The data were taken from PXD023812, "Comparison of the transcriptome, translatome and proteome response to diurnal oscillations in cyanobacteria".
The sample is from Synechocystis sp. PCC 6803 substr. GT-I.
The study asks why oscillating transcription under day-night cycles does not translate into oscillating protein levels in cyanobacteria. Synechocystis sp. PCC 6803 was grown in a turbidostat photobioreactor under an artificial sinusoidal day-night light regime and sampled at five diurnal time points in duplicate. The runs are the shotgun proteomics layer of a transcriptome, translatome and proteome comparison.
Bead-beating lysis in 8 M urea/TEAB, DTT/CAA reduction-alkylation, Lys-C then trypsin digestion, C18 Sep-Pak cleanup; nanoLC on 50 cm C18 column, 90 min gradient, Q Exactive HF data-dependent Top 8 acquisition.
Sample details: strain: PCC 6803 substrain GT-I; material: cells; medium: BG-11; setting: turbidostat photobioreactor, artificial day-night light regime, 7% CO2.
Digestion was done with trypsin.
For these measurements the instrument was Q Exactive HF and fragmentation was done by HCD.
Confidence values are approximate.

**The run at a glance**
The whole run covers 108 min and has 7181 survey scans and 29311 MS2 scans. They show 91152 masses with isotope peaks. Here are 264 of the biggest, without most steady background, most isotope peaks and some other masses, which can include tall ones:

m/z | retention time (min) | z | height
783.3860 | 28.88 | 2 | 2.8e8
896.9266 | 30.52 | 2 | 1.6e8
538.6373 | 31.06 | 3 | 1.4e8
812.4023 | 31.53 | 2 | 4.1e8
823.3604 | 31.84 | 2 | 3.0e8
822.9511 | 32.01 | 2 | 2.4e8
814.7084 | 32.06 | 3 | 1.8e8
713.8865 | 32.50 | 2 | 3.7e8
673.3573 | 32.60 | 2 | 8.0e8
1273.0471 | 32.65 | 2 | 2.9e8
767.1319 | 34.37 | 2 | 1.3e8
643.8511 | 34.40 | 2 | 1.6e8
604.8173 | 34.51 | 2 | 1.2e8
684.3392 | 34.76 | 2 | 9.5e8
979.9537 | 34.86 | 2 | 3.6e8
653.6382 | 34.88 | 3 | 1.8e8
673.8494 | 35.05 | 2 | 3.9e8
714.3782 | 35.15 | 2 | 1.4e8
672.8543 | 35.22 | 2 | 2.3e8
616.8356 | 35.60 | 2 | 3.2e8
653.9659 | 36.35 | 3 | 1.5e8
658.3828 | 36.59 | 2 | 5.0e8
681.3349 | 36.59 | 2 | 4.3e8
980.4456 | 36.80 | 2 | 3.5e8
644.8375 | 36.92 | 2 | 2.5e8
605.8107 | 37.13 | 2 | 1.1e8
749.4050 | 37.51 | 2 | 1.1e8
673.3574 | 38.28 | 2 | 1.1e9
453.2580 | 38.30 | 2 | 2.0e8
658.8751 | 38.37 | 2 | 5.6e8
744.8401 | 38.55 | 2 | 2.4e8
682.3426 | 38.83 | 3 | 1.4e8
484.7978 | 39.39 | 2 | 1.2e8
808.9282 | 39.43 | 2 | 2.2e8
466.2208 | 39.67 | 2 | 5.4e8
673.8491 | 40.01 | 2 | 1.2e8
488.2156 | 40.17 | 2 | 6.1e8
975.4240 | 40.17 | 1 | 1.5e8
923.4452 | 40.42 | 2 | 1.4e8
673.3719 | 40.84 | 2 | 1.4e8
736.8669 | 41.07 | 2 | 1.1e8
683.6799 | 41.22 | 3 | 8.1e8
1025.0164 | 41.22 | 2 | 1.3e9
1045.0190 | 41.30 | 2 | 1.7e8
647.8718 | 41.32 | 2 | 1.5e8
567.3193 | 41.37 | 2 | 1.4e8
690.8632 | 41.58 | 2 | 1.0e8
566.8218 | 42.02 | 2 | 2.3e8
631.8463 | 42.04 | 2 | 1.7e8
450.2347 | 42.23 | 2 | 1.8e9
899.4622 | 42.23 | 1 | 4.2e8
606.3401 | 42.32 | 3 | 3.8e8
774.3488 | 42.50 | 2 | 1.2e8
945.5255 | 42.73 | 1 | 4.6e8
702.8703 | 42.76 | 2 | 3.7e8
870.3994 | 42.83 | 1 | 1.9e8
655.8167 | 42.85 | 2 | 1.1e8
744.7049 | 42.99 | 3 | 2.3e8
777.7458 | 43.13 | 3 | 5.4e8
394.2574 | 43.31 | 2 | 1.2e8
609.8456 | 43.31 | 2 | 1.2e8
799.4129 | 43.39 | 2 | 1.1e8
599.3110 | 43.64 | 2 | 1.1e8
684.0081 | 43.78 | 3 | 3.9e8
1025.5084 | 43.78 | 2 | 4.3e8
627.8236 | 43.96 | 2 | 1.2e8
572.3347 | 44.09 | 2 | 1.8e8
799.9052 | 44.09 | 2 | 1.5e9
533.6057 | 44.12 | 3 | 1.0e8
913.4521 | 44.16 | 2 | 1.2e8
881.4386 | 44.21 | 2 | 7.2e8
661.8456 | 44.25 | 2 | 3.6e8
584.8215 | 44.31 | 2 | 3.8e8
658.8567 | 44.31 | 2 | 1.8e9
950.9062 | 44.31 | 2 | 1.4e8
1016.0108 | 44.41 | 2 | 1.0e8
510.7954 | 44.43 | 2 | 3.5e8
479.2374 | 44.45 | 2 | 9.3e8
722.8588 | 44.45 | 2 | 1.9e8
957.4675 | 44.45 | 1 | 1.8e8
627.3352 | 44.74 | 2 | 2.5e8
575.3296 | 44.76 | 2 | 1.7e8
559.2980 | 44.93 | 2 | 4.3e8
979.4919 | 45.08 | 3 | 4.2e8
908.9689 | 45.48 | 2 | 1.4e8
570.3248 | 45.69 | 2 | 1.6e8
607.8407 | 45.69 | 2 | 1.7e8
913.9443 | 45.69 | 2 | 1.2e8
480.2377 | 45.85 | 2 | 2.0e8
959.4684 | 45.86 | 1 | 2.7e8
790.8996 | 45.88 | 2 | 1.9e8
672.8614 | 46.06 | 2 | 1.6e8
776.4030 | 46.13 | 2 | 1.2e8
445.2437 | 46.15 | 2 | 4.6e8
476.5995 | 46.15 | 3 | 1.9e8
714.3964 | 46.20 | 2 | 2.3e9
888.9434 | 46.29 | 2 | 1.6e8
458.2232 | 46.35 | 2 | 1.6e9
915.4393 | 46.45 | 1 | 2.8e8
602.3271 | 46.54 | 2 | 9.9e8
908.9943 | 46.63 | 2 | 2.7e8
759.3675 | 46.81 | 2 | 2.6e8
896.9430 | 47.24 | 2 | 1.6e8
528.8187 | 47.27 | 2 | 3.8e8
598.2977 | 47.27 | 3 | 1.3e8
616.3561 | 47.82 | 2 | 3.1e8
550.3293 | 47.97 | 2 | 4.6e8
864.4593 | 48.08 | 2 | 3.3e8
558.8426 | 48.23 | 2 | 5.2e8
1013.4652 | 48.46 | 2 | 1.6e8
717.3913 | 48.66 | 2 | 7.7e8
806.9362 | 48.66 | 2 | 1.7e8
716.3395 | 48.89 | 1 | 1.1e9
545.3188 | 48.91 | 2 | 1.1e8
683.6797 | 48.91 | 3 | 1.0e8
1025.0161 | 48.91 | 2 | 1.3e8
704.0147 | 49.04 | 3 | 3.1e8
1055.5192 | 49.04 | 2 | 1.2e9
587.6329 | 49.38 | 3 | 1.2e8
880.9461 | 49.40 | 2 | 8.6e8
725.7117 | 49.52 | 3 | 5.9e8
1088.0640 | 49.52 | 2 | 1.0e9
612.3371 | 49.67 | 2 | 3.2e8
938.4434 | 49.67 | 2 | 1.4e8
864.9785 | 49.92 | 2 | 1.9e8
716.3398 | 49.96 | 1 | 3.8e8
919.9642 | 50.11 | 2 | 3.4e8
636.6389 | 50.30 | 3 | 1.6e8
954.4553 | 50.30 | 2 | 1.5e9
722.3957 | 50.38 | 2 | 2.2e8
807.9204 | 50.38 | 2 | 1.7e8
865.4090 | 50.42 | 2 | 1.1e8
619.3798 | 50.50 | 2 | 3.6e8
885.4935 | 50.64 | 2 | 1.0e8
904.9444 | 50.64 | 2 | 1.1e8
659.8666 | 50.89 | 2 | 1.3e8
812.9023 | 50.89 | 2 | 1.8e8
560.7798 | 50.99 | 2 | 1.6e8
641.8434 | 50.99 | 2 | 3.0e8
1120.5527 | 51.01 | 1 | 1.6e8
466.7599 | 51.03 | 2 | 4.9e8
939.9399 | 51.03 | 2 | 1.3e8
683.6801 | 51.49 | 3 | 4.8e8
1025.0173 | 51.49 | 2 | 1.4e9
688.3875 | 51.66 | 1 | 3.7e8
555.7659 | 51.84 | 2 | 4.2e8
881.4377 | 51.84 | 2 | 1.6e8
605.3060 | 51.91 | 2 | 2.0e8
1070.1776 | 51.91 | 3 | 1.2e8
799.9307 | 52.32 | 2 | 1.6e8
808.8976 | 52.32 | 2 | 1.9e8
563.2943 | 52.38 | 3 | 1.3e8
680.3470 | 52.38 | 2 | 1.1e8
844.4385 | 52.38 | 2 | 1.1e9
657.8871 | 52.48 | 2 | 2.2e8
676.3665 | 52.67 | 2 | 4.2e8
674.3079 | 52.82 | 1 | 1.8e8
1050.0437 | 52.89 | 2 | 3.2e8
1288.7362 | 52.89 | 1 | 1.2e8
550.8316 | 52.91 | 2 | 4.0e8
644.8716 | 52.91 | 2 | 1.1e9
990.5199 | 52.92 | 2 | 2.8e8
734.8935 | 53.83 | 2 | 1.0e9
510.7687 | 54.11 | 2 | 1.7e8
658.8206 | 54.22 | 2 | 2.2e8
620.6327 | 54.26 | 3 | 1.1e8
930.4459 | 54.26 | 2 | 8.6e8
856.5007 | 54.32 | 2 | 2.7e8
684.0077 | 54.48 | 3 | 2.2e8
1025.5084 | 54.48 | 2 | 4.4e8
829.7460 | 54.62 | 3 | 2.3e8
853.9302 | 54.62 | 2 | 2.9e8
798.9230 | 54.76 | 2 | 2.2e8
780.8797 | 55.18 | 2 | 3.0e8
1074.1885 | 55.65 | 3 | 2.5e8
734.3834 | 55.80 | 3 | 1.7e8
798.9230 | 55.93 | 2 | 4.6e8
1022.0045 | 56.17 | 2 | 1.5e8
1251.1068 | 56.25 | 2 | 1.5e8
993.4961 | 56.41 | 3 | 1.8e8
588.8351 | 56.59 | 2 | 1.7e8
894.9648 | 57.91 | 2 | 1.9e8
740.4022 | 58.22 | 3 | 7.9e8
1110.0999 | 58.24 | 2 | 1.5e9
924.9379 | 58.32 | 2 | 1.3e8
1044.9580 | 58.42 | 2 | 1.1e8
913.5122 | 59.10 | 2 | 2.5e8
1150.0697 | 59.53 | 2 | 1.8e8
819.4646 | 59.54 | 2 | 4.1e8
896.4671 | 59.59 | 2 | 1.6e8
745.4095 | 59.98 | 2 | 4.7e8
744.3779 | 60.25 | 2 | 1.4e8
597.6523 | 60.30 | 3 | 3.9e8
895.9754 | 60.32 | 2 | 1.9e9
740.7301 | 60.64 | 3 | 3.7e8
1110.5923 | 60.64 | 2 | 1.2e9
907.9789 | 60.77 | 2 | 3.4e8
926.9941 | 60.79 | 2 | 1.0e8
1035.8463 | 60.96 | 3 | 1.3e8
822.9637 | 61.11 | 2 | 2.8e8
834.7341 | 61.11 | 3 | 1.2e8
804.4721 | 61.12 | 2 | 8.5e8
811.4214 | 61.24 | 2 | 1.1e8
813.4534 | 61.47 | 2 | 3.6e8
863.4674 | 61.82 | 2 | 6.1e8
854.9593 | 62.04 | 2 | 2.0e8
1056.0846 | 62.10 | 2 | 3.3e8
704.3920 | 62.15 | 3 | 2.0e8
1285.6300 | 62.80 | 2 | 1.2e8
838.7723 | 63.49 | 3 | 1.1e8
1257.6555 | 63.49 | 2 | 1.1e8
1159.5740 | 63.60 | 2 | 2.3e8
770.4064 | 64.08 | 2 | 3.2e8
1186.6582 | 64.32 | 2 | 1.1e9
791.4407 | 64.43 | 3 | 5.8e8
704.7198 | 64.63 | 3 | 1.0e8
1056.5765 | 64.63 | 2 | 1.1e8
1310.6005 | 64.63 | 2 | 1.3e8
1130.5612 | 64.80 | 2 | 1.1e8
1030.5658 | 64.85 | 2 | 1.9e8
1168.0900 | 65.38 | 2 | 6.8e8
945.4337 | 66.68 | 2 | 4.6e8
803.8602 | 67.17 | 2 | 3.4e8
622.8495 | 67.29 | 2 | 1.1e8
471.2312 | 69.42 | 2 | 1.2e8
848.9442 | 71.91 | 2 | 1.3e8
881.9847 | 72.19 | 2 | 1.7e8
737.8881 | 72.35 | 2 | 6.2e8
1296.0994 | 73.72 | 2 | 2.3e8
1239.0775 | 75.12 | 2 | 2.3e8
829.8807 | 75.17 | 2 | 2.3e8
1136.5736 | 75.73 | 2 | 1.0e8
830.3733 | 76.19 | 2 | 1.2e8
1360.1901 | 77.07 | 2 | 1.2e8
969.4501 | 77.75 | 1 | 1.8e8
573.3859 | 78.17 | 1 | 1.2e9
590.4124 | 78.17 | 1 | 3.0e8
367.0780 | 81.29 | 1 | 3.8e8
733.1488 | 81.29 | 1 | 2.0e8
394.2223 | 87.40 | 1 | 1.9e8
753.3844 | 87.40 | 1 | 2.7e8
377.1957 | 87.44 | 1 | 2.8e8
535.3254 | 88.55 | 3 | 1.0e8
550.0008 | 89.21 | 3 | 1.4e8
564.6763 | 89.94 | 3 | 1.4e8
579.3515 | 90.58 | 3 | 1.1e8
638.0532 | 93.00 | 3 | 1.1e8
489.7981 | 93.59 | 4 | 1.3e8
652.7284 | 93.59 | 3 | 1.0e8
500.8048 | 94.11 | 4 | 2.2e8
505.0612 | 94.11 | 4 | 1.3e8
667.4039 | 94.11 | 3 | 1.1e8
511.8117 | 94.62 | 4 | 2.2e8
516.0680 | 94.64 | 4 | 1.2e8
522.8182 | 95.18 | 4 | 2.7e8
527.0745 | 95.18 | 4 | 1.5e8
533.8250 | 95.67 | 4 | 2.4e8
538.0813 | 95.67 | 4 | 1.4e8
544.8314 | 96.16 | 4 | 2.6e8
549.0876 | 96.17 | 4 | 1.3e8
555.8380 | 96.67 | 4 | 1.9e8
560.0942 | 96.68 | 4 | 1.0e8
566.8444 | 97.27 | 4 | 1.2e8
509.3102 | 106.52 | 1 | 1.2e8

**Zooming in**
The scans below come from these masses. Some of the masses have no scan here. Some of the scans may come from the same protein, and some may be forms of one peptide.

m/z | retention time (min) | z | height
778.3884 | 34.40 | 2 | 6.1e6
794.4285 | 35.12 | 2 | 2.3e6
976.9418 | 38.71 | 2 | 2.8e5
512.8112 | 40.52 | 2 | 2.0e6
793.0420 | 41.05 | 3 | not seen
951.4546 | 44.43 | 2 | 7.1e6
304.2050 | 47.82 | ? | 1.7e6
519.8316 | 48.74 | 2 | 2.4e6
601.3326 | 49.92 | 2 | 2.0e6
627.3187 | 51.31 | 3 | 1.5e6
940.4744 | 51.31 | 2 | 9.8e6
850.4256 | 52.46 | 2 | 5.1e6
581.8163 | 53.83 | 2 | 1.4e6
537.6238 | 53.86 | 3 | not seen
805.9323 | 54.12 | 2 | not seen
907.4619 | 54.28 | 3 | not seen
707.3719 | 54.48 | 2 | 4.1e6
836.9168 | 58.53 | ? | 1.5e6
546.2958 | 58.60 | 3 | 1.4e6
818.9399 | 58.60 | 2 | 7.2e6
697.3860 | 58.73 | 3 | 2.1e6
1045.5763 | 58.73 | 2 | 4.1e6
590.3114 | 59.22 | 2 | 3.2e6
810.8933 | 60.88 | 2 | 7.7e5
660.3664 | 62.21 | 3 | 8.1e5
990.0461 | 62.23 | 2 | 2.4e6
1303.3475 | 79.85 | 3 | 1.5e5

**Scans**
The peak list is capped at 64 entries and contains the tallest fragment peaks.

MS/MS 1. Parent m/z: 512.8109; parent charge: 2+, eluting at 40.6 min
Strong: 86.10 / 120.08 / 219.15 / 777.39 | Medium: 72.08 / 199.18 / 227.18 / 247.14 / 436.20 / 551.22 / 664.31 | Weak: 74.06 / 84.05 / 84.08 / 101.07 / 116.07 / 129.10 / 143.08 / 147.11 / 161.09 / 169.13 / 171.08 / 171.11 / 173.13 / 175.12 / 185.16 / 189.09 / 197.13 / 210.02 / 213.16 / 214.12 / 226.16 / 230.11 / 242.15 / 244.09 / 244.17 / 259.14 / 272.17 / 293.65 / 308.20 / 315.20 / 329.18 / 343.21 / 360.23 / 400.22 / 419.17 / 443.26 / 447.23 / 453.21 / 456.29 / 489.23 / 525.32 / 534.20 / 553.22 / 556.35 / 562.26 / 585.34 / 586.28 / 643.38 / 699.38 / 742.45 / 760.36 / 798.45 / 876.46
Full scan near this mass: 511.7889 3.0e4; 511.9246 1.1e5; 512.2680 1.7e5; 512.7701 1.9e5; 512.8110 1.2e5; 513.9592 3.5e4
Peptide call: LLVNELAPR - 99%
Source protein: N5-carboxyaminoimidazole ribonucleotide synthase (purK, P74724)
Annotation: 72.08: immonium V, 84.05: immonium E-H2O, 86.10: immonium L/I, 175.12: y1, 199.18: a2, 227.18: b2, 272.17: y2, 343.21: y3, 456.29: y4, 585.34: y5, 699.38: y6, 798.45: y7

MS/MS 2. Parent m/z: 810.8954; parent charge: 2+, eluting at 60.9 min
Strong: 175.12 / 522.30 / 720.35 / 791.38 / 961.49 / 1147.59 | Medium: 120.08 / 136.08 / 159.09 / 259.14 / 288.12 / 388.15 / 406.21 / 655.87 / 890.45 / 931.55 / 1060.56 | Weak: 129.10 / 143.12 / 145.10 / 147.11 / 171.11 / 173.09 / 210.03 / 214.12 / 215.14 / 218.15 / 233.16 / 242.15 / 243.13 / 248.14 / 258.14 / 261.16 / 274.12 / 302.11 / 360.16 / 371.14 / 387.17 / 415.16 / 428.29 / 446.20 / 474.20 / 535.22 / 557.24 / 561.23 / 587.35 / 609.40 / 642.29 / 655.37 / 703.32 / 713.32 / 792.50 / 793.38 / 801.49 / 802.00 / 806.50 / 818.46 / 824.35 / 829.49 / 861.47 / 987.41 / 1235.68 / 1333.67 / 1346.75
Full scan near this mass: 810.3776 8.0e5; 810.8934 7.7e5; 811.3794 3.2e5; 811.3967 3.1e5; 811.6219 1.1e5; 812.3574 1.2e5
Peptide call: TADWSVAVAPFWDR - 99%
Source protein: Delta(24)-sterol C-methyltransferase (erg6, Q55809)
Annotation: 120.08: immonium F, 143.12: internal VA-CO, 145.10: a2, 159.09: immonium W, 171.11: internal VA, 173.09: b2, 175.12: y1, 242.15: internal AVA, 258.14: internal SVA, 274.12: internal WS, 288.12: b3, 302.11: internal DW, 446.20: a4, 474.20: b4, 561.23: b5, 642.29: b6-H2O, 703.32: y5-NH3, 713.32: b7-H2O, 720.35: y5, 791.38: y6, 890.45: y7, 961.49: y8, 1060.56: y9, 1147.59: y10, 1333.67: y11

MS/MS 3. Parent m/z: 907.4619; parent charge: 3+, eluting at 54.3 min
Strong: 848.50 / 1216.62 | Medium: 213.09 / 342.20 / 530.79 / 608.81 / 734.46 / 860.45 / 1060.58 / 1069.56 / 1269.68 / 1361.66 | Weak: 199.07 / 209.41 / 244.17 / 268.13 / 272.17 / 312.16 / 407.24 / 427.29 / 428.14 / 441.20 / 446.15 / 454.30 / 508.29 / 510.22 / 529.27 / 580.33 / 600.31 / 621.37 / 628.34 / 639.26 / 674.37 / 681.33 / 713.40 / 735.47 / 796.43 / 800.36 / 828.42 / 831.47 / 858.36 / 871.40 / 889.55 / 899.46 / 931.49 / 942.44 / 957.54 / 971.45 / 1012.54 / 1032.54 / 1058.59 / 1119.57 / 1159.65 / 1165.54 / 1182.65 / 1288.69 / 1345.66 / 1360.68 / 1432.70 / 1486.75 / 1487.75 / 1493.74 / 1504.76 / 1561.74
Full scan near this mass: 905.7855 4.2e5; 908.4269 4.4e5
Peptide call: LGHVTLLNPDVESEPSTAWAEDLVK - 99%
Source protein: N5-carboxyaminoimidazole ribonucleotide synthase (purK, P74724)
Annotation: 213.09: internal PD, 312.16: internal PDV, 407.24: b4, 427.29: internal VTLL, 441.20: internal PDVE, 508.29: b5, 530.79: b10++, 580.33: b11++, 600.31: y11-NH3++, 608.81: y11++, 621.37: b6, 674.37: y6, 734.46: b7, 831.47: b8-NH3, 848.50: b8, 860.45: y7, 931.49: y8, 1032.54: y9, 1060.58: b10, 1119.57: y10, 1159.65: b11, 1216.62: y11, 1288.69: b12, 1345.66: y12, 1432.70: y13, 1486.75: b14-H2O, 1487.75: b14-H2O iso1, 1504.76: b14, 1561.74: y14

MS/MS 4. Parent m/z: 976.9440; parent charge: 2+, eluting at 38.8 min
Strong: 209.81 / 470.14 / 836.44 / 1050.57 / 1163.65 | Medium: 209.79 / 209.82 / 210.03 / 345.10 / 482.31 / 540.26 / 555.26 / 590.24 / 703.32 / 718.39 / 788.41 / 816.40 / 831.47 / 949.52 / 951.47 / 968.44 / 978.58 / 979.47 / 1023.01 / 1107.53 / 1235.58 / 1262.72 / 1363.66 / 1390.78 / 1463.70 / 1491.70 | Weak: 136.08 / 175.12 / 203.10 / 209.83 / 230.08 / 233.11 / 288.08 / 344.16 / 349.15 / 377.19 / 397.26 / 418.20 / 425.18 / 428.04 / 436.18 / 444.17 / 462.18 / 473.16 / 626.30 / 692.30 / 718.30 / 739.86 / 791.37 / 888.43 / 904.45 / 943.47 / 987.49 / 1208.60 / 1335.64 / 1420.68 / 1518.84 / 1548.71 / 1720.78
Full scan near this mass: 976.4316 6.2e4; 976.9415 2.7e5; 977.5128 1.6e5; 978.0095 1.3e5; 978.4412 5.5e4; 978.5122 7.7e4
Peptide call: GRYYYLYQQQGAGGDDV - 99%
Source protein: HlyB family (hlyB, P74176)
Annotation: 136.08: immonium Y, 230.08: internal GGD, 233.11: y2, 288.08: internal GDD, 345.10: internal GGDD, 377.19: b3, 444.17: y5-H2O, 462.18: y5, 540.26: b4, 590.24: y7, 703.32: b5, 718.30: y8, 788.41: a6, 816.40: b6, 951.47: a7, 968.44: p-NH3++, 979.47: b7, 1107.53: b8, 1235.58: b9, 1335.64: a10, 1363.66: b10, 1420.68: b11, 1491.70: b12, 1548.71: b13, 1720.78: b15

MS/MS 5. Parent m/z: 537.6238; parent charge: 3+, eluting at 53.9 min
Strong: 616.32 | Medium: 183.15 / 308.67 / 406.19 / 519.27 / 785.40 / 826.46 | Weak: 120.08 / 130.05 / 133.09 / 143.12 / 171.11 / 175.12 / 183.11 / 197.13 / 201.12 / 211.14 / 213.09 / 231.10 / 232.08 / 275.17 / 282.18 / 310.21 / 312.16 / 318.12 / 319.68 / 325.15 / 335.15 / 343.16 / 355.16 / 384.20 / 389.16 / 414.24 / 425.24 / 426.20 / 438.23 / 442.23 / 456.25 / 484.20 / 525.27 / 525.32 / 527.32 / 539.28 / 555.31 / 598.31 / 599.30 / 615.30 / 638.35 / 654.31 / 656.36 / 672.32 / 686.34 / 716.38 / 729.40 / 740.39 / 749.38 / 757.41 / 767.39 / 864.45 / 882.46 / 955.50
Peptide call: LGIGDVTEPLPLAC[+57.0215]R - 99%
Source protein: LL-diaminopimelate aminotransferase (dapL, Q55828)
Annotation: 143.12: a2, 171.11: b2, 175.12: y1, 183.11: internal VT-H2O, 183.15: internal PL-CO, 201.12: internal VT, 211.14: internal PL, 213.09: internal TE-H2O, 231.10: internal TE, 232.08: internal AC[+57.0215], 282.18: internal PLA, 308.67: y5++, 318.12: y2-NH3, 335.15: y2, 343.16: internal GIGD, 389.16: y3-NH3, 406.19: y3, 438.23: b5-H2O, 456.25: b5, 519.27: y4, 527.32: a6, 555.31: b6, 599.30: y5-NH3, 616.32: y5, 638.35: b7-H2O, 656.36: b7, 729.40: y6, 740.39: y14-H2O++, 757.41: a8, 767.39: b8-H2O, 785.40: b8, 826.46: y7, 864.45: b9-H2O, 882.46: b9, 955.50: y8

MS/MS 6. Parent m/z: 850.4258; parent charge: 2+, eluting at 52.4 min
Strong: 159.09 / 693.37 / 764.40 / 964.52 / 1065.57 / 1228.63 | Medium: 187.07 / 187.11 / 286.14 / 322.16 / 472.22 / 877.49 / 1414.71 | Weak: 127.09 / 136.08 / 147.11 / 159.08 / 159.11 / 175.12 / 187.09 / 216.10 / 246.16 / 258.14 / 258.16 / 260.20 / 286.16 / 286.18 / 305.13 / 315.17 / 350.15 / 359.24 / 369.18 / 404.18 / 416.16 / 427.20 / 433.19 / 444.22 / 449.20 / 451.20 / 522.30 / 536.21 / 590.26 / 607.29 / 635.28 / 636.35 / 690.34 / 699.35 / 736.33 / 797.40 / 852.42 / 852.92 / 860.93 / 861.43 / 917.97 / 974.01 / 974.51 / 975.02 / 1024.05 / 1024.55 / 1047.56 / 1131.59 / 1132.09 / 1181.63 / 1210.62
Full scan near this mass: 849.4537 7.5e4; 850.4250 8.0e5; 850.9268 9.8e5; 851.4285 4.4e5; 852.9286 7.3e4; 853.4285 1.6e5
Peptide call: GEVWYTSLAGNYIAR - 99%
Source protein: Virginiamycin B lyase (sll0173, Q55557)
Annotation: 136.08: immonium Y, 159.08: a2, 159.09: immonium W, 175.12: y1, 187.07: b2, 246.16: y2, 258.14: a3, 258.16: internal VW-CO, 286.14: b3, 286.16: internal VW, 359.24: y3, 433.19: internal WYT-H2O, 444.22: a4, 451.20: internal WYT, 472.22: b4, 522.30: y4, 607.29: a5, 635.28: b5, 636.35: y5, 693.37: y6, 699.35: y12-NH3++, 736.33: b6, 764.40: y7, 877.49: y8, 964.52: y9, 1047.56: y10-H2O, 1065.57: y10, 1210.62: y11-H2O, 1228.63: y11, 1414.71: y12

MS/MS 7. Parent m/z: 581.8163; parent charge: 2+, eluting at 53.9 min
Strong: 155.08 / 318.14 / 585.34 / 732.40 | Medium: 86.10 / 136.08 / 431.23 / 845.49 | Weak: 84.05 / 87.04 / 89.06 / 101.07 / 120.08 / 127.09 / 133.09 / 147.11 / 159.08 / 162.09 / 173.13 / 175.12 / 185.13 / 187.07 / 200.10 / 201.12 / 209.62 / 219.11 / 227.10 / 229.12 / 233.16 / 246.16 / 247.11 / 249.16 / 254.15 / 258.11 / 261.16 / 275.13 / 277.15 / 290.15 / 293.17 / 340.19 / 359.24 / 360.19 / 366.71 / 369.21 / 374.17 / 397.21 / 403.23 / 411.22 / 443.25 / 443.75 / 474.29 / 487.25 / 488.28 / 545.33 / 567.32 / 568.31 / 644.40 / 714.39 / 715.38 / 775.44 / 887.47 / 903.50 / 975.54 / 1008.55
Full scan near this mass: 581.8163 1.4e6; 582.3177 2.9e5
Peptide call: [+26.0157]-AGYLFPEIAR - 90%
Source protein: LL-diaminopimelate aminotransferase (dapL, Q55828)
Annotation: 84.05: immonium E-H2O, 86.10: immonium L/I, 120.08: immonium F, 127.09: a2, 136.08: immonium Y, 155.08: b2, 175.12: y1, 185.13: internal IA, 227.10: internal PE, 233.16: internal LF-CO, 246.16: y2, 249.16: internal YL-CO, 261.16: internal LF, 277.15: internal YL, 290.15: a3, 293.17: y5++, 318.14: b3, 340.19: internal PEI, 359.24: y3, 366.71: y6++, 374.17: internal FPE, 403.23: a4, 411.22: internal PEIA, 431.23: b4, 487.25: internal LFPE, 488.28: y4, 567.32: y5-H2O, 568.31: y5-NH3, 585.34: y5, 714.39: y6-H2O, 715.38: y6-NH3, 732.40: y6, 845.49: y7, 1008.55: y8

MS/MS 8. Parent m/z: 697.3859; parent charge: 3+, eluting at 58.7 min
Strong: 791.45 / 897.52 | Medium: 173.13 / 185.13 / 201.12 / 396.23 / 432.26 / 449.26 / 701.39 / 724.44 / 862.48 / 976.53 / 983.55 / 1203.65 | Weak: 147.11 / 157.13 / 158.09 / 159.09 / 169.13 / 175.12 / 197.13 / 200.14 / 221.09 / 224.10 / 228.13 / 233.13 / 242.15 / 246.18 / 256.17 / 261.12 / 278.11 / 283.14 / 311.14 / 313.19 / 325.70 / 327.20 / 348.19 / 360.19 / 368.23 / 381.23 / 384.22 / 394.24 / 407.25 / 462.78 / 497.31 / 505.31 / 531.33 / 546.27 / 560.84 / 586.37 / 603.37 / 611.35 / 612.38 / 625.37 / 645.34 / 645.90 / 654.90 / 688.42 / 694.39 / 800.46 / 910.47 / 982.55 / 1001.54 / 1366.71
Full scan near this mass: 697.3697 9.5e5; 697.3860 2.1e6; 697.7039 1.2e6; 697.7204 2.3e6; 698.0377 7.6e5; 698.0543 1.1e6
Peptide call: LAAAGLQVYGGINAPYVWVK - 99%
Source protein: LL-diaminopimelate aminotransferase (dapL, Q55828)
Annotation: 147.11: y1, 157.13: a2, 159.09: immonium W, 185.13: b2, 200.14: internal QV-CO, 221.09: internal YG, 228.13: internal QV, 233.13: internal PY-CO, 242.15: internal LQ, 246.18: y2, 256.17: b3, 261.12: internal PY, 278.11: internal YGG, 313.19: internal AAGL, 327.20: b4, 360.19: internal PYV, 384.22: b5, 396.23: y6++, 432.26: y3, 497.31: b6, 531.33: y4, 546.27: internal PYVW, 625.37: b7, 645.34: internal PYVWV, 694.39: y5, 724.44: b8, 791.45: y6, 862.48: y7, 976.53: y8, 1001.54: b11, 1203.65: y11, 1366.71: y12
Likely also present: TVFVSSSMGPSIPVDINALR/3 at m/z 697.37, with 175.12: y1, 201.12: b2, 348.19: b3, 586.37: y5, 701.39: y6, 800.46: y7, 897.52: y8

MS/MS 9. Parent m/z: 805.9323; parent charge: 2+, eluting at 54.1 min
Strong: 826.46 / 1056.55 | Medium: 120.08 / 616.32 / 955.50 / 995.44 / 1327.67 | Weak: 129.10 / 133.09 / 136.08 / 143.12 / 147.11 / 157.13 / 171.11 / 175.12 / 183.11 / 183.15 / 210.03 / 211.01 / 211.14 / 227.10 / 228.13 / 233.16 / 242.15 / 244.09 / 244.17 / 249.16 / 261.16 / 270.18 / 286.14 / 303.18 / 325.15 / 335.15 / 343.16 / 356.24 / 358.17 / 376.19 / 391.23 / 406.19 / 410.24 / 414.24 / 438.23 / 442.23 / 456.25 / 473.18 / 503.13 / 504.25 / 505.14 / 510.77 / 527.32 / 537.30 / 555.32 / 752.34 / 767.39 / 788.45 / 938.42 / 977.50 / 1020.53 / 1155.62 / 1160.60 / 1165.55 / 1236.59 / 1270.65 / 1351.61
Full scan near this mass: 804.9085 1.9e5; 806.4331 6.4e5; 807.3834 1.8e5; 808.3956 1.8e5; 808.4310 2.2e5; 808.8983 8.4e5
The same neutral mass as scan 5, in a different charge state and at about the same time. Recurring here: scan 5's b5, b6, y1, y2, y3, y5, y7 and y8.
Peptide call: LGIGDVTEPLPLAC[+57.0215]R - 99%
Source protein: LL-diaminopimelate aminotransferase (dapL, Q55828)
Annotation: 143.12: a2, 171.11: b2, 175.12: y1, 183.15: internal PL-CO, 211.14: internal PL, 227.10: internal EP, 228.13: internal GIG, 286.14: internal IGD, 335.15: y2, 343.16: internal GIGD, 406.19: y3, 438.23: b5-H2O, 456.25: b5, 527.32: a6, 537.30: b6-H2O, 555.32: b6, 616.32: y5, 767.39: b8-H2O, 826.46: y7, 955.50: y8, 1056.55: y9, 1155.62: y10, 1270.65: y11, 1327.67: y12

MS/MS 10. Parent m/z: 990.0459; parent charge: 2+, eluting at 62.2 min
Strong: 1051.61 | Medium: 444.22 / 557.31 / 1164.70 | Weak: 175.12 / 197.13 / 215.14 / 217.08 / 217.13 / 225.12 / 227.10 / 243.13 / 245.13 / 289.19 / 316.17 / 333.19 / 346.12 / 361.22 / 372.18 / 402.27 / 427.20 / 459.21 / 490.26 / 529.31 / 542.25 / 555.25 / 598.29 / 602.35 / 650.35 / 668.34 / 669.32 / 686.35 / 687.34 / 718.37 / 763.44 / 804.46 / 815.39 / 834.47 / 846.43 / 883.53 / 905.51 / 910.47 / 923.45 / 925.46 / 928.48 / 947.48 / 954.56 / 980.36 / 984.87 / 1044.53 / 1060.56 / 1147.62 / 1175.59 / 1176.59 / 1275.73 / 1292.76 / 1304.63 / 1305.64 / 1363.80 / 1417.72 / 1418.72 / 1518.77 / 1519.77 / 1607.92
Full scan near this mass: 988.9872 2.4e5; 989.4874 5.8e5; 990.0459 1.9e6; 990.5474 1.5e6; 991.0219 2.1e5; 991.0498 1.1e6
Peptide call: EIEPFAQLPAPAIAEIAAK - 99%
Source protein: HlyB family (hlyB, P74176)
Annotation: 215.14: a2, 217.13: internal PF-CO, 225.12: b2-H2O, 227.10: internal EP, 243.13: b2, 245.13: internal PF, 289.19: y3, 316.17: internal PFA, 372.18: b3, 402.27: y4, 444.22: internal PFAQ, 557.31: internal PFAQL, 598.29: b5-H2O, 602.35: y6, 669.32: b6-H2O, 687.34: b6, 804.46: y16++, 815.39: b7, 883.53: y9, 910.47: b8-H2O, 928.48: b8, 954.56: y10, 1051.61: y11, 1164.70: y12, 1176.59: b11-NH3, 1275.73: y13-NH3, 1292.76: y13, 1363.80: y14, 1607.92: y16

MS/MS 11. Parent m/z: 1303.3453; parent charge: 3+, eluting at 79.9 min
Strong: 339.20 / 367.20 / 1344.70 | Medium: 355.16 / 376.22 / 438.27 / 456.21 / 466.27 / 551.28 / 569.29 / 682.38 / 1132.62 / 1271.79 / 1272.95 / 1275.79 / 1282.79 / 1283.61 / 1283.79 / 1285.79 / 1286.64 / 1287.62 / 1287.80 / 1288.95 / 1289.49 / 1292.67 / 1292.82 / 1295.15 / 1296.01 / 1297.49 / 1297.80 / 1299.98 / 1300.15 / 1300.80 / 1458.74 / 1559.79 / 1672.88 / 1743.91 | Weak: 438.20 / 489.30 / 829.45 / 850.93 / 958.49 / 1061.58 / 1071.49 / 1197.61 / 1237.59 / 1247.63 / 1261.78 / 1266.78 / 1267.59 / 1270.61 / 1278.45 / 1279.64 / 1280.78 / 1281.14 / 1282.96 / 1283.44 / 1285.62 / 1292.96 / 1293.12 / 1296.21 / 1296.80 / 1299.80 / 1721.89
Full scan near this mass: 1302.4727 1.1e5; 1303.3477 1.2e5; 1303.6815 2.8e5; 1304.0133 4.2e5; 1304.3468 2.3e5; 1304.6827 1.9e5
Peptide call: [-17.0265]-QVGVVPQETLLFEGTVQENIALTNPDATTEQIISAAK - 90%
Source protein: HlyB family (hlyB, P74176)
Annotation: 339.20: a4, 355.16: internal PQE, 367.20: b4, 376.22: y4, 438.27: a5, 456.21: internal PQET, 466.27: b5, 489.30: y5, 569.29: internal PQETL, 682.38: internal PQETLL, 1061.58: y10, 1132.62: y11, 1344.70: y13, 1458.74: y14, 1559.79: y15, 1672.88: y16, 1721.89: y32++, 1743.91: y17

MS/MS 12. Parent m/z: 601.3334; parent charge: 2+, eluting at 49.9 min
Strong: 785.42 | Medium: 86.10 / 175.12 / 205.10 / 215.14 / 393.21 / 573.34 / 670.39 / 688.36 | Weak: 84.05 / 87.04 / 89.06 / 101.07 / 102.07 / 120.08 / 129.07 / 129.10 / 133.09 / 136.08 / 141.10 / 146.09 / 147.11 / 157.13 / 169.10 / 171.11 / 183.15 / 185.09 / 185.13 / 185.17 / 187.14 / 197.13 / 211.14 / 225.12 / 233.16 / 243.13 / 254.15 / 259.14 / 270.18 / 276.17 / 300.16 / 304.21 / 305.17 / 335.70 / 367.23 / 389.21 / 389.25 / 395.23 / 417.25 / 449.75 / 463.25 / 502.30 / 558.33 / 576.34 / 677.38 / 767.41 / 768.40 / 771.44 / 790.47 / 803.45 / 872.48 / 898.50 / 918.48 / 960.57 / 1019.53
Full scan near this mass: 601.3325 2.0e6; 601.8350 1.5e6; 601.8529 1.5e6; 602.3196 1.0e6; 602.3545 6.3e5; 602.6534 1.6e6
Peptide call: FGVLPN[+0.9840]GLVER - 99%
Source protein: Sll1691 protein (sll1691, P73708)
Annotation: 84.05: immonium E-H2O, 86.10: immonium L/I, 120.08: immonium F, 171.11: internal GL, 175.12: y1, 183.15: internal LP-CO, 205.10: b2, 211.14: internal LP, 270.18: internal GVL, 276.17: a3, 367.23: internal GVLP, 389.25: a4, 393.21: y7++, 417.25: b4, 449.75: y8++, 573.34: y5, 688.36: y6, 767.41: y7-H2O, 768.40: y7-NH3, 785.42: y7, 898.50: b9

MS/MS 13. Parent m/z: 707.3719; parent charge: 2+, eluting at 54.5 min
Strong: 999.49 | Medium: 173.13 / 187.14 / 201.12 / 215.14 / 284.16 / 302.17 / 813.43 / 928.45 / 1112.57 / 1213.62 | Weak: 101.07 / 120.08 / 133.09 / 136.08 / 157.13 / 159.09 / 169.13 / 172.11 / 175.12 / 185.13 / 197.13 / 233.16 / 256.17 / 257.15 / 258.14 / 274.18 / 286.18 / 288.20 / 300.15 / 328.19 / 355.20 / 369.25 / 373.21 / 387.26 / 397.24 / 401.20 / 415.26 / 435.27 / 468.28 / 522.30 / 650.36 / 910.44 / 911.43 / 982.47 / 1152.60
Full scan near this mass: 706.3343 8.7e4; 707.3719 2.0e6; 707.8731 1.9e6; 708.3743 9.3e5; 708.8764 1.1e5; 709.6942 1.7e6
Peptide call: SLTIADYQSFLR - 99%
Source protein: HlyB family (hlyB, P74176)
Annotation: 101.07: immonium Q, 120.08: immonium F, 136.08: immonium Y, 157.13: internal IA-CO, 173.13: a2, 175.12: y1, 185.13: internal IA, 187.14: internal LT-CO, 197.13: internal LT-H2O, 201.12: b2, 215.14: internal LT, 274.18: a3, 284.16: b3-H2O, 286.18: internal TIA, 288.20: y2, 300.15: internal IAD, 302.17: b3, 387.26: a4, 397.24: b4-H2O, 401.20: internal TIAD, 415.26: b4, 435.27: y3, 468.28: b5-H2O, 522.30: y4, 650.36: y5, 813.43: y6, 910.44: y7-H2O, 911.43: y7-NH3, 928.45: y7, 982.47: y8-NH3, 999.49: y8, 1112.57: y9, 1213.62: y10

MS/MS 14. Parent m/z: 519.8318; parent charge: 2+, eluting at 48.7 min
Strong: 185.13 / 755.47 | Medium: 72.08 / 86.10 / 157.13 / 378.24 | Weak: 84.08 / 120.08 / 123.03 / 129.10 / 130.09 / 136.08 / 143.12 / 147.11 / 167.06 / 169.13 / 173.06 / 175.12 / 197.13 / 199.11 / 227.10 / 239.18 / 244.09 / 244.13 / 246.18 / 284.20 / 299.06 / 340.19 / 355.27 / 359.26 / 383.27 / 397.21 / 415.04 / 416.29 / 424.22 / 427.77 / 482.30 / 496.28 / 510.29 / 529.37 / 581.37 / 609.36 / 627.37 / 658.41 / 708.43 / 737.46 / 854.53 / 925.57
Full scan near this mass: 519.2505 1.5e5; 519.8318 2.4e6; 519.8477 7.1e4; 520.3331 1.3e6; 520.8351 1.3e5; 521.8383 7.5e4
Peptide call: IAVPELGLVK - 99%
Source protein: HlyB family (hlyB, P74176)
Annotation: 72.08: immonium V, 84.08: immonium K-NH3, 86.10: immonium L/I, 129.10: y1-H2O, 130.09: y1-NH3, 147.11: y1, 157.13: a2, 169.13: internal VP-CO, 185.13: b2, 197.13: internal VP, 199.11: internal PE-CO, 227.10: internal PE, 246.18: y2, 284.20: b3, 340.19: internal PEL, 359.26: y3, 378.24: y7++, 383.27: internal LGLV, 397.21: internal AVPE, 416.29: y4, 427.77: y8++, 482.30: a5, 510.29: b5, 529.37: y5, 609.36: internal PELGLV, 658.41: y6, 737.46: y7-H2O, 755.47: y7, 854.53: y8, 925.57: y9

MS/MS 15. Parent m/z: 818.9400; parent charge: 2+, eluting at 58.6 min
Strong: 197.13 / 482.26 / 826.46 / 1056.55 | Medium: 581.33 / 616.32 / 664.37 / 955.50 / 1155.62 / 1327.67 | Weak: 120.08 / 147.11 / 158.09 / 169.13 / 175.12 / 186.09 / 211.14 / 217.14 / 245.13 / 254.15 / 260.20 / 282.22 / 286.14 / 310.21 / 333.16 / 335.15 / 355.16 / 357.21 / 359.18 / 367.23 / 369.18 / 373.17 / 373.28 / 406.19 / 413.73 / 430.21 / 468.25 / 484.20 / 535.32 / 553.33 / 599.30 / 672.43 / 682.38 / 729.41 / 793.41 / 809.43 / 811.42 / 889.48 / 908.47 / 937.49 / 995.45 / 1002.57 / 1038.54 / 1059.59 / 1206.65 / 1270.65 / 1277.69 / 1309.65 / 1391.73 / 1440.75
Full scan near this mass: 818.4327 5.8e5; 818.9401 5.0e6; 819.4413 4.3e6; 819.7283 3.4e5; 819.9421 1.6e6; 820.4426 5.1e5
Compared with scan 9, the neutral mass is about 26.02 Da heavier. The peaks in common include scan 9's y3, y5, y7, y8, y9, y10, y11 and y12. Moved by the same mass: scan 9's b2 to 197.13, b5 to 482.26, b6 to 581.33.
Peptide call: [+26.0157]-LGIGDVTEPLPLAC[+57.0215]R - 90%
Source protein: LL-diaminopimelate aminotransferase (dapL, Q55828)
Annotation: 158.09: y1-NH3, 169.13: a2, 175.12: y1, 197.13: b2, 211.14: internal PL, 282.22: a3, 286.14: internal IGD, 310.21: b3, 335.15: y2, 367.23: b4, 373.17: internal GDVT, 406.19: y3, 413.73: y7++, 482.26: b5, 553.33: a6, 581.33: b6, 599.30: y5-NH3, 616.32: y5, 664.37: b7-H2O, 682.38: b7, 729.41: y6, 793.41: b8-H2O, 809.43: y7-NH3, 811.42: b8, 826.46: y7, 908.47: b9, 937.49: y8-H2O, 955.50: y8, 1038.54: y9-H2O, 1056.55: y9, 1155.62: y10, 1270.65: y11, 1309.65: y12-H2O, 1327.67: y12, 1440.75: y13

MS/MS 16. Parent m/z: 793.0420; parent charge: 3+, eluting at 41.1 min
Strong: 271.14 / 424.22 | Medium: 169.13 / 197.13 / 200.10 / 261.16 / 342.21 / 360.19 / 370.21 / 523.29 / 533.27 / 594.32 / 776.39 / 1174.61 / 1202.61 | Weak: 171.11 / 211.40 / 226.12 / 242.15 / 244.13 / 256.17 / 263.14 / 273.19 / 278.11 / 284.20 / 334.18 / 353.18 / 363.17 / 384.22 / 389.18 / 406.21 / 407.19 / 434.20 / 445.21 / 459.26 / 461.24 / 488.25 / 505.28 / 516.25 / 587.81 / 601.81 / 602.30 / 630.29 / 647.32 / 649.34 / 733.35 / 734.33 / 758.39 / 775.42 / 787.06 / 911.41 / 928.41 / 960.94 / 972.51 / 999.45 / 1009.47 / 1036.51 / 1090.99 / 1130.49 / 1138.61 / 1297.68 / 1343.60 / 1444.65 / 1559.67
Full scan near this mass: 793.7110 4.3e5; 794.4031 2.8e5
Peptide call: PVYPVYVDTNVMAGHTGDANEK - 95%
Source protein: LL-diaminopimelate aminotransferase (dapL, Q55828)
Annotation: 169.13: a2, 197.13: b2, 360.19: b3, 459.26: internal VYPV, 461.24: y4, 734.33: y7, 911.41: y17++, 928.41: y9, 960.94: y18++, 999.45: y10, 1009.47: y19++, 1090.99: y20++, 1130.49: y11, 1343.60: y13, 1444.65: y14, 1559.67: y15

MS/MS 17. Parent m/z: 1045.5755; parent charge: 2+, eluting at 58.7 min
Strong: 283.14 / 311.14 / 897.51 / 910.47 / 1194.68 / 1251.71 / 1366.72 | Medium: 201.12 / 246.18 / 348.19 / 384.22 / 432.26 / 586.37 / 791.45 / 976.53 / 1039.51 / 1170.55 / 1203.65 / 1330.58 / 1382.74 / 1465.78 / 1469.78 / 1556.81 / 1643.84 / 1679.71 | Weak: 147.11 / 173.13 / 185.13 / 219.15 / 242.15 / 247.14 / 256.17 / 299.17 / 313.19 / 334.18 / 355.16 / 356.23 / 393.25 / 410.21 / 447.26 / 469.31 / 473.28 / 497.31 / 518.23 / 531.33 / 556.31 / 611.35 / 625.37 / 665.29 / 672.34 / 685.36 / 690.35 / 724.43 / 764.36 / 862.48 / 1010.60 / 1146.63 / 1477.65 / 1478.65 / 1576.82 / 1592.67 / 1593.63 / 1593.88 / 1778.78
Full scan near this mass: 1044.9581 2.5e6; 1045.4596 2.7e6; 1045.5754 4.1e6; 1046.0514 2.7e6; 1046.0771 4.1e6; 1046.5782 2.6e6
Same neutral mass as scan 8, in a different charge state and at about the same time. Recurring here: that scan's y2, y3, y4, y6, y7, y8, y11 and y12.
Peptide call: LAAAGLQVYGGINAPYVWVK - 99%
Source protein: LL-diaminopimelate aminotransferase (dapL, Q55828)
Annotation: 147.11: y1, 185.13: b2, 242.15: internal AGL, 246.18: y2, 256.17: b3, 299.17: internal GLQ, 313.19: internal AAGL, 356.23: a5, 384.22: b5, 432.26: y3, 469.31: a6, 497.31: b6, 531.33: y4, 625.37: b7, 724.43: b8, 791.45: y6, 862.48: y7, 976.53: y8, 1146.63: y10, 1203.65: y11, 1366.72: y12, 1465.78: y13, 1576.82: y14-NH3
Likely also present: YFVSDFC[+57.0215]MEPQEYFVK/2 at m/z 1044.96, with 311.14: b2, 393.25: y3, 410.21: b3, 556.31: y4, 685.36: y5, 910.47: y7, 1039.51: y8, 1170.55: y9, 1330.58: y10, 1477.65: y11, 1592.67: y12, 1679.71: y13, 1778.78: y14

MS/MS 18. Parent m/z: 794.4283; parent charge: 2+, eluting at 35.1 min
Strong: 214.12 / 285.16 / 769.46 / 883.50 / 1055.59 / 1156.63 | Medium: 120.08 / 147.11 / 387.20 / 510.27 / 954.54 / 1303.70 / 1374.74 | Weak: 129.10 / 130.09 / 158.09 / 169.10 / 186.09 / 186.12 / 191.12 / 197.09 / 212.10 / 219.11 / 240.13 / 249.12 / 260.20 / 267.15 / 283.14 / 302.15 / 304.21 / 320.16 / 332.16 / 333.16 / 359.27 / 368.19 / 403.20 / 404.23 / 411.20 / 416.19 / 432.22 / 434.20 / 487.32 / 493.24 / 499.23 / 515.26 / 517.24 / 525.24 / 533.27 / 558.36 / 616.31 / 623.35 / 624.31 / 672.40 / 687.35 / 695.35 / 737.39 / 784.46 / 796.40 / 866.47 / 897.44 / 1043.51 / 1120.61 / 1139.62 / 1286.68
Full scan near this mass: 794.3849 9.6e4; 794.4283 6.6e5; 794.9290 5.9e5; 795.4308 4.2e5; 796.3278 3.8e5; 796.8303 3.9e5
Peptide call: VNAFTTANPNAQVIK - 99%
Source protein: LL-diaminopimelate aminotransferase (dapL, Q55828)
Annotation: 120.08: immonium F, 129.10: y1-H2O, 130.09: y1-NH3, 147.11: y1, 158.09: internal NA-CO, 186.09: internal NA, 186.12: a2, 191.12: internal AF-CO, 197.09: b2-NH3, 212.10: internal NP, 214.12: b2, 219.11: internal AF, 249.12: internal FT, 260.20: y2, 267.15: b3-H2O, 283.14: internal ANP, 285.16: b3, 302.15: internal AFT-H2O, 320.16: internal AFT, 333.16: internal NAF, 359.27: y3, 404.23: a4, 411.20: internal PNAQ, 432.22: b4, 434.20: internal NAFT, 487.32: y4, 510.27: internal PNAQV, 515.26: b5-H2O, 533.27: b5, 558.36: y5, 616.31: b6-H2O, 623.35: internal PNAQVI, 672.40: y6, 687.35: b7-H2O, 769.46: y7, 866.47: y8-NH3, 883.50: y8, 954.54: y9, 1055.59: y10, 1156.63: y11, 1286.68: y12-NH3, 1303.70: y12, 1374.74: y13

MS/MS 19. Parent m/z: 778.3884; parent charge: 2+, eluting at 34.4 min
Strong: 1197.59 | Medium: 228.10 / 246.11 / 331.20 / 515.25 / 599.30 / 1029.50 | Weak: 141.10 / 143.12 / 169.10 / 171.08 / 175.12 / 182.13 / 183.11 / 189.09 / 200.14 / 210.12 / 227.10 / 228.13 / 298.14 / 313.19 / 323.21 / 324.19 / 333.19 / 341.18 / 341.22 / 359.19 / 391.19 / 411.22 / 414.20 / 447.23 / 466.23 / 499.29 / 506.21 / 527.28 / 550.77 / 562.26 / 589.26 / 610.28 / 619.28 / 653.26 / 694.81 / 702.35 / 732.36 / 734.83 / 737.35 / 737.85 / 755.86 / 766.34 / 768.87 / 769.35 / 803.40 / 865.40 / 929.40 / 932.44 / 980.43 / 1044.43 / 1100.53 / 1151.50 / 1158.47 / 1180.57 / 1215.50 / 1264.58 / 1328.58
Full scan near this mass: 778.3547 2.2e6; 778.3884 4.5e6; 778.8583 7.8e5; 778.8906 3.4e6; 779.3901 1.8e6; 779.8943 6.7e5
Peptide call: TSGIPAPEAIGNDASR - 99%
Source protein: Virginiamycin B lyase (sll0173, Q55557)
Annotation: 141.10: internal PA-CO, 169.10: internal PA, 171.08: b2-H2O, 175.12: y1, 189.09: b2, 227.10: internal PE, 228.10: b3-H2O, 246.11: b3, 298.14: internal APE, 331.20: a4, 333.19: y3, 341.18: b4-H2O, 359.19: b4, 411.22: internal PEAI, 466.23: internal PAPEA, 499.29: a6, 515.25: y10++, 527.28: b6, 550.77: y11++, 562.26: y5, 599.30: y12++, 619.28: y6, 732.36: y7, 803.40: y8, 932.44: y9, 1029.50: y10, 1100.53: y11, 1197.59: y12

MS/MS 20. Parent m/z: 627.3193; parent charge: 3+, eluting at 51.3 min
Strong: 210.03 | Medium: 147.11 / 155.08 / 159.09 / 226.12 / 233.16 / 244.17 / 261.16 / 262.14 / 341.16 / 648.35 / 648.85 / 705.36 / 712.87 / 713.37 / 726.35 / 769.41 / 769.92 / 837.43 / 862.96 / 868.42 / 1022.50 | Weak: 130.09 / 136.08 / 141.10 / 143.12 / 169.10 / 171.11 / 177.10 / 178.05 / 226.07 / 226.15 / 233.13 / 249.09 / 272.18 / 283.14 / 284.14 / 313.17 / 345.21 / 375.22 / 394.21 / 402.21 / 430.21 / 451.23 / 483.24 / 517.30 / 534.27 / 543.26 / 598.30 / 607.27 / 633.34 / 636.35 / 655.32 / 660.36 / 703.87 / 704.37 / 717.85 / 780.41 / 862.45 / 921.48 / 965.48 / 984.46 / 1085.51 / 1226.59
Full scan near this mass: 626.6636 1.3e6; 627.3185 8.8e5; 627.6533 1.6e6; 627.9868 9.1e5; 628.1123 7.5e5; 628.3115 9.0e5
Peptide call: IFPAPQGFGPYGMTATPK - 99%
Source protein: Virginiamycin B lyase (sll0173, Q55557)
Annotation: 130.09: y1-NH3, 136.08: immonium Y, 147.11: y1, 226.15: y2-H2O, 233.16: a2, 244.17: y2, 261.16: b2, 283.14: internal PQG, 345.21: y3, 394.21: internal PAPQ, 430.21: internal PQGF, 451.23: internal PAPQG, 483.24: y9++, 517.30: y5, 598.30: internal PAPQGF, 636.35: b6-H2O, 705.36: y7, 717.85: y14-NH3++, 726.35: y14++, 868.42: y8, 965.48: y9, 1022.50: y10, 1226.59: y12

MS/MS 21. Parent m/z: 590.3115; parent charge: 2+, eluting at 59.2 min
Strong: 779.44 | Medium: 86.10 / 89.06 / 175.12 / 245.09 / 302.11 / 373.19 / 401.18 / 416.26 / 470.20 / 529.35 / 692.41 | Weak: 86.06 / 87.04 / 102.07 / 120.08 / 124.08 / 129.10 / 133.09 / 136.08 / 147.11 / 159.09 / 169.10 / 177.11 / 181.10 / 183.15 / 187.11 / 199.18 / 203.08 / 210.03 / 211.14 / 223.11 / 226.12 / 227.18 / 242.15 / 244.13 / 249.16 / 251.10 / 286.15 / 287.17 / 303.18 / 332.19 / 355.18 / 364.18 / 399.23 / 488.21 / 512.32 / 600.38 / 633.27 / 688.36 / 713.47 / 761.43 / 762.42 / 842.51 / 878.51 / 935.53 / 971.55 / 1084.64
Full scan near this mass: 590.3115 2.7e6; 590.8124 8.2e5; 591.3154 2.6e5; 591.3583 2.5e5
Peptide call: FN[-17.0265]GVSYIIQR - 75%
Source protein: LL-diaminopimelate aminotransferase (dapL, Q55828), if the peptide is right
Annotation: 86.10: immonium L/I, 120.08: immonium F, 136.08: immonium Y, 169.10: internal VS-H2O, 175.12: y1, 187.11: internal VS, 199.18: internal II-CO, 223.11: internal SY-CO, 226.12: internal GVS-H2O, 227.18: internal II, 242.15: internal IQ, 244.13: internal GVS, 245.09: b2, 251.10: internal SY, 286.15: y2-NH3, 302.11: b3, 303.18: y2, 364.18: internal SYI, 373.19: a4, 399.23: y3-NH3, 401.18: b4, 416.26: y3, 470.20: b5-H2O, 488.21: b5, 512.32: y4-NH3, 529.35: y4, 633.27: b6-H2O, 692.41: y5, 761.43: y6-H2O, 762.42: y6-NH3, 779.44: y6, 878.51: y7, 935.53: y8

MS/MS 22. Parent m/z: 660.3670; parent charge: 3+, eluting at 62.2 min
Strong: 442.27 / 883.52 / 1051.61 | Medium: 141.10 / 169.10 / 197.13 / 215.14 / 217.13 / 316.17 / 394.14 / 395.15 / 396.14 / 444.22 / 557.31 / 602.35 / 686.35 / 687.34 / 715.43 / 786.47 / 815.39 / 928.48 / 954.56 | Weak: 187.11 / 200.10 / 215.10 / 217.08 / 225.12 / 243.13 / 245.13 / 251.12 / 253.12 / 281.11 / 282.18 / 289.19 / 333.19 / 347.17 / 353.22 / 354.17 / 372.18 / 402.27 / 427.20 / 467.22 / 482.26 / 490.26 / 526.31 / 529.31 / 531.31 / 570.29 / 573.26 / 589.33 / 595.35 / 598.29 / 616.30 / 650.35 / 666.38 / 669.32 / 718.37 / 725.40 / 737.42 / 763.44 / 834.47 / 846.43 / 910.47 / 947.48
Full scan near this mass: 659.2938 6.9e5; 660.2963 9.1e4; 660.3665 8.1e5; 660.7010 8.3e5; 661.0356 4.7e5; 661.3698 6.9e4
The same neutral mass as scan 10, in a different charge state and at about the same time. The peaks in common include scan 10's b7, b8, y3, y4, y6, y9, y10 and y11.
Peptide call: EIEPFAQLPAPAIAEIAAK - 99%
Source protein: HlyB family (hlyB, P74176)
Annotation: 141.10: internal PA-CO, 169.10: internal PA, 200.10: internal AQ, 215.14: a2, 217.13: internal PF-CO, 225.12: b2-H2O, 243.13: b2, 245.13: internal PF, 282.18: internal LPA, 289.19: y3, 316.17: internal PFA, 347.17: internal FAQ, 353.22: internal APAI, 354.17: b3-H2O, 372.18: b3, 402.27: y4, 442.27: y9++, 444.22: internal PFAQ, 482.26: internal PAIAE, 526.31: y11++, 531.31: y5, 557.31: internal PFAQL, 595.35: internal PAIAEI, 598.29: b5-H2O, 602.35: y6, 616.30: b5, 669.32: b6-H2O, 687.34: b6, 715.43: y7, 786.47: y8, 815.39: b7, 883.52: y9, 910.47: b8-H2O, 928.48: b8, 954.56: y10, 1051.61: y11

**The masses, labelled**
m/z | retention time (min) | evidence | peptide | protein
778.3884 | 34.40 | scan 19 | TSGIPAPEAIGNDASR | Virginiamycin B lyase (Q55557)
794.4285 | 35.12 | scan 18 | VNAFTTANPNAQVIK | dapL
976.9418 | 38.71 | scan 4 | GRYYYLYQQQGAGGDDV | hlyB
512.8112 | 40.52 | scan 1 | LLVNELAPR | purK
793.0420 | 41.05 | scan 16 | PVYPVYVDTNVMAGHTGDANEK | dapL
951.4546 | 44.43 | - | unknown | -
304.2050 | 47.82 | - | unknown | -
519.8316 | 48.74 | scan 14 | IAVPELGLVK | hlyB
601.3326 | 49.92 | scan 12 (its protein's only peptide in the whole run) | FGVLPN[+0.9840]GLVER | Sll1691 protein (P73708) (rests on one peptide)
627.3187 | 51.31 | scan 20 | IFPAPQGFGPYGMTATPK | Virginiamycin B lyase (Q55557)
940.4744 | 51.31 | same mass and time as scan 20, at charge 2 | IFPAPQGFGPYGMTATPK | Virginiamycin B lyase (Q55557)
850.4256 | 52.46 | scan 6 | GEVWYTSLAGNYIAR | Virginiamycin B lyase (Q55557)
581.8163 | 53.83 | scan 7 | [+26.0157]-AGYLFPEIAR | dapL
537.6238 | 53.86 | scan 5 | LGIGDVTEPLPLAC[+57.0215]R | dapL
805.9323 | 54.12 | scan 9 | LGIGDVTEPLPLAC[+57.0215]R | dapL
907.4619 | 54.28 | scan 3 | LGHVTLLNPDVESEPSTAWAEDLVK | purK
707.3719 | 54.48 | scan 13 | SLTIADYQSFLR | hlyB
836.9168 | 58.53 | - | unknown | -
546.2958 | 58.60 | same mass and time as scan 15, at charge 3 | [+26.0157]-LGIGDVTEPLPLAC[+57.0215]R | dapL
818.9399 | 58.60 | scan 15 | [+26.0157]-LGIGDVTEPLPLAC[+57.0215]R | dapL
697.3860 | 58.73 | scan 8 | LAAAGLQVYGGINAPYVWVK | dapL
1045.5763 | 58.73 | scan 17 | LAAAGLQVYGGINAPYVWVK | dapL
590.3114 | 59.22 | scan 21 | FN[-17.0265]GVSYIIQR (uncertain) | dapL, if the peptide is right
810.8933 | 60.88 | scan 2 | TADWSVAVAPFWDR | erg6
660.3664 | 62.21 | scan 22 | EIEPFAQLPAPAIAEIAAK | hlyB
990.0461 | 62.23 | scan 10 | EIEPFAQLPAPAIAEIAAK | hlyB
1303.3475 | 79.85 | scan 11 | [-17.0265]-QVGVVPQETLLFEGTVQENIALTNPDATTEQIISAAK | hlyB

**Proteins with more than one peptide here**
- Scans 1 and 3: 2 peptides of N5-carboxyaminoimidazole ribonucleotide synthase (purK, P74724). These scans cover residues 264-272 and 355-379 of its 388 residues.
- Scans 4, 10, 11, 13, 14 and 22: 5 peptides of HlyB family (hlyB, P74176). These scans cover residues 2-32, 395-404, 844-880 and 995-1011 of its 1011 residues.
- Scans 5, 7, 8, 9, 15, 16, 17 and 18: 5 peptides of LL-diaminopimelate aminotransferase (dapL, Q55828). These scans cover residues 13-22, 24-53, 130-151 and 332-351 of its 412 residues. Scan 21 may belong here too.
- Scans 6, 19 and 20: 3 peptides of Virginiamycin B lyase (sll0173, Q55557). These scans cover residues 36-51 and 186-218 of its 352 residues.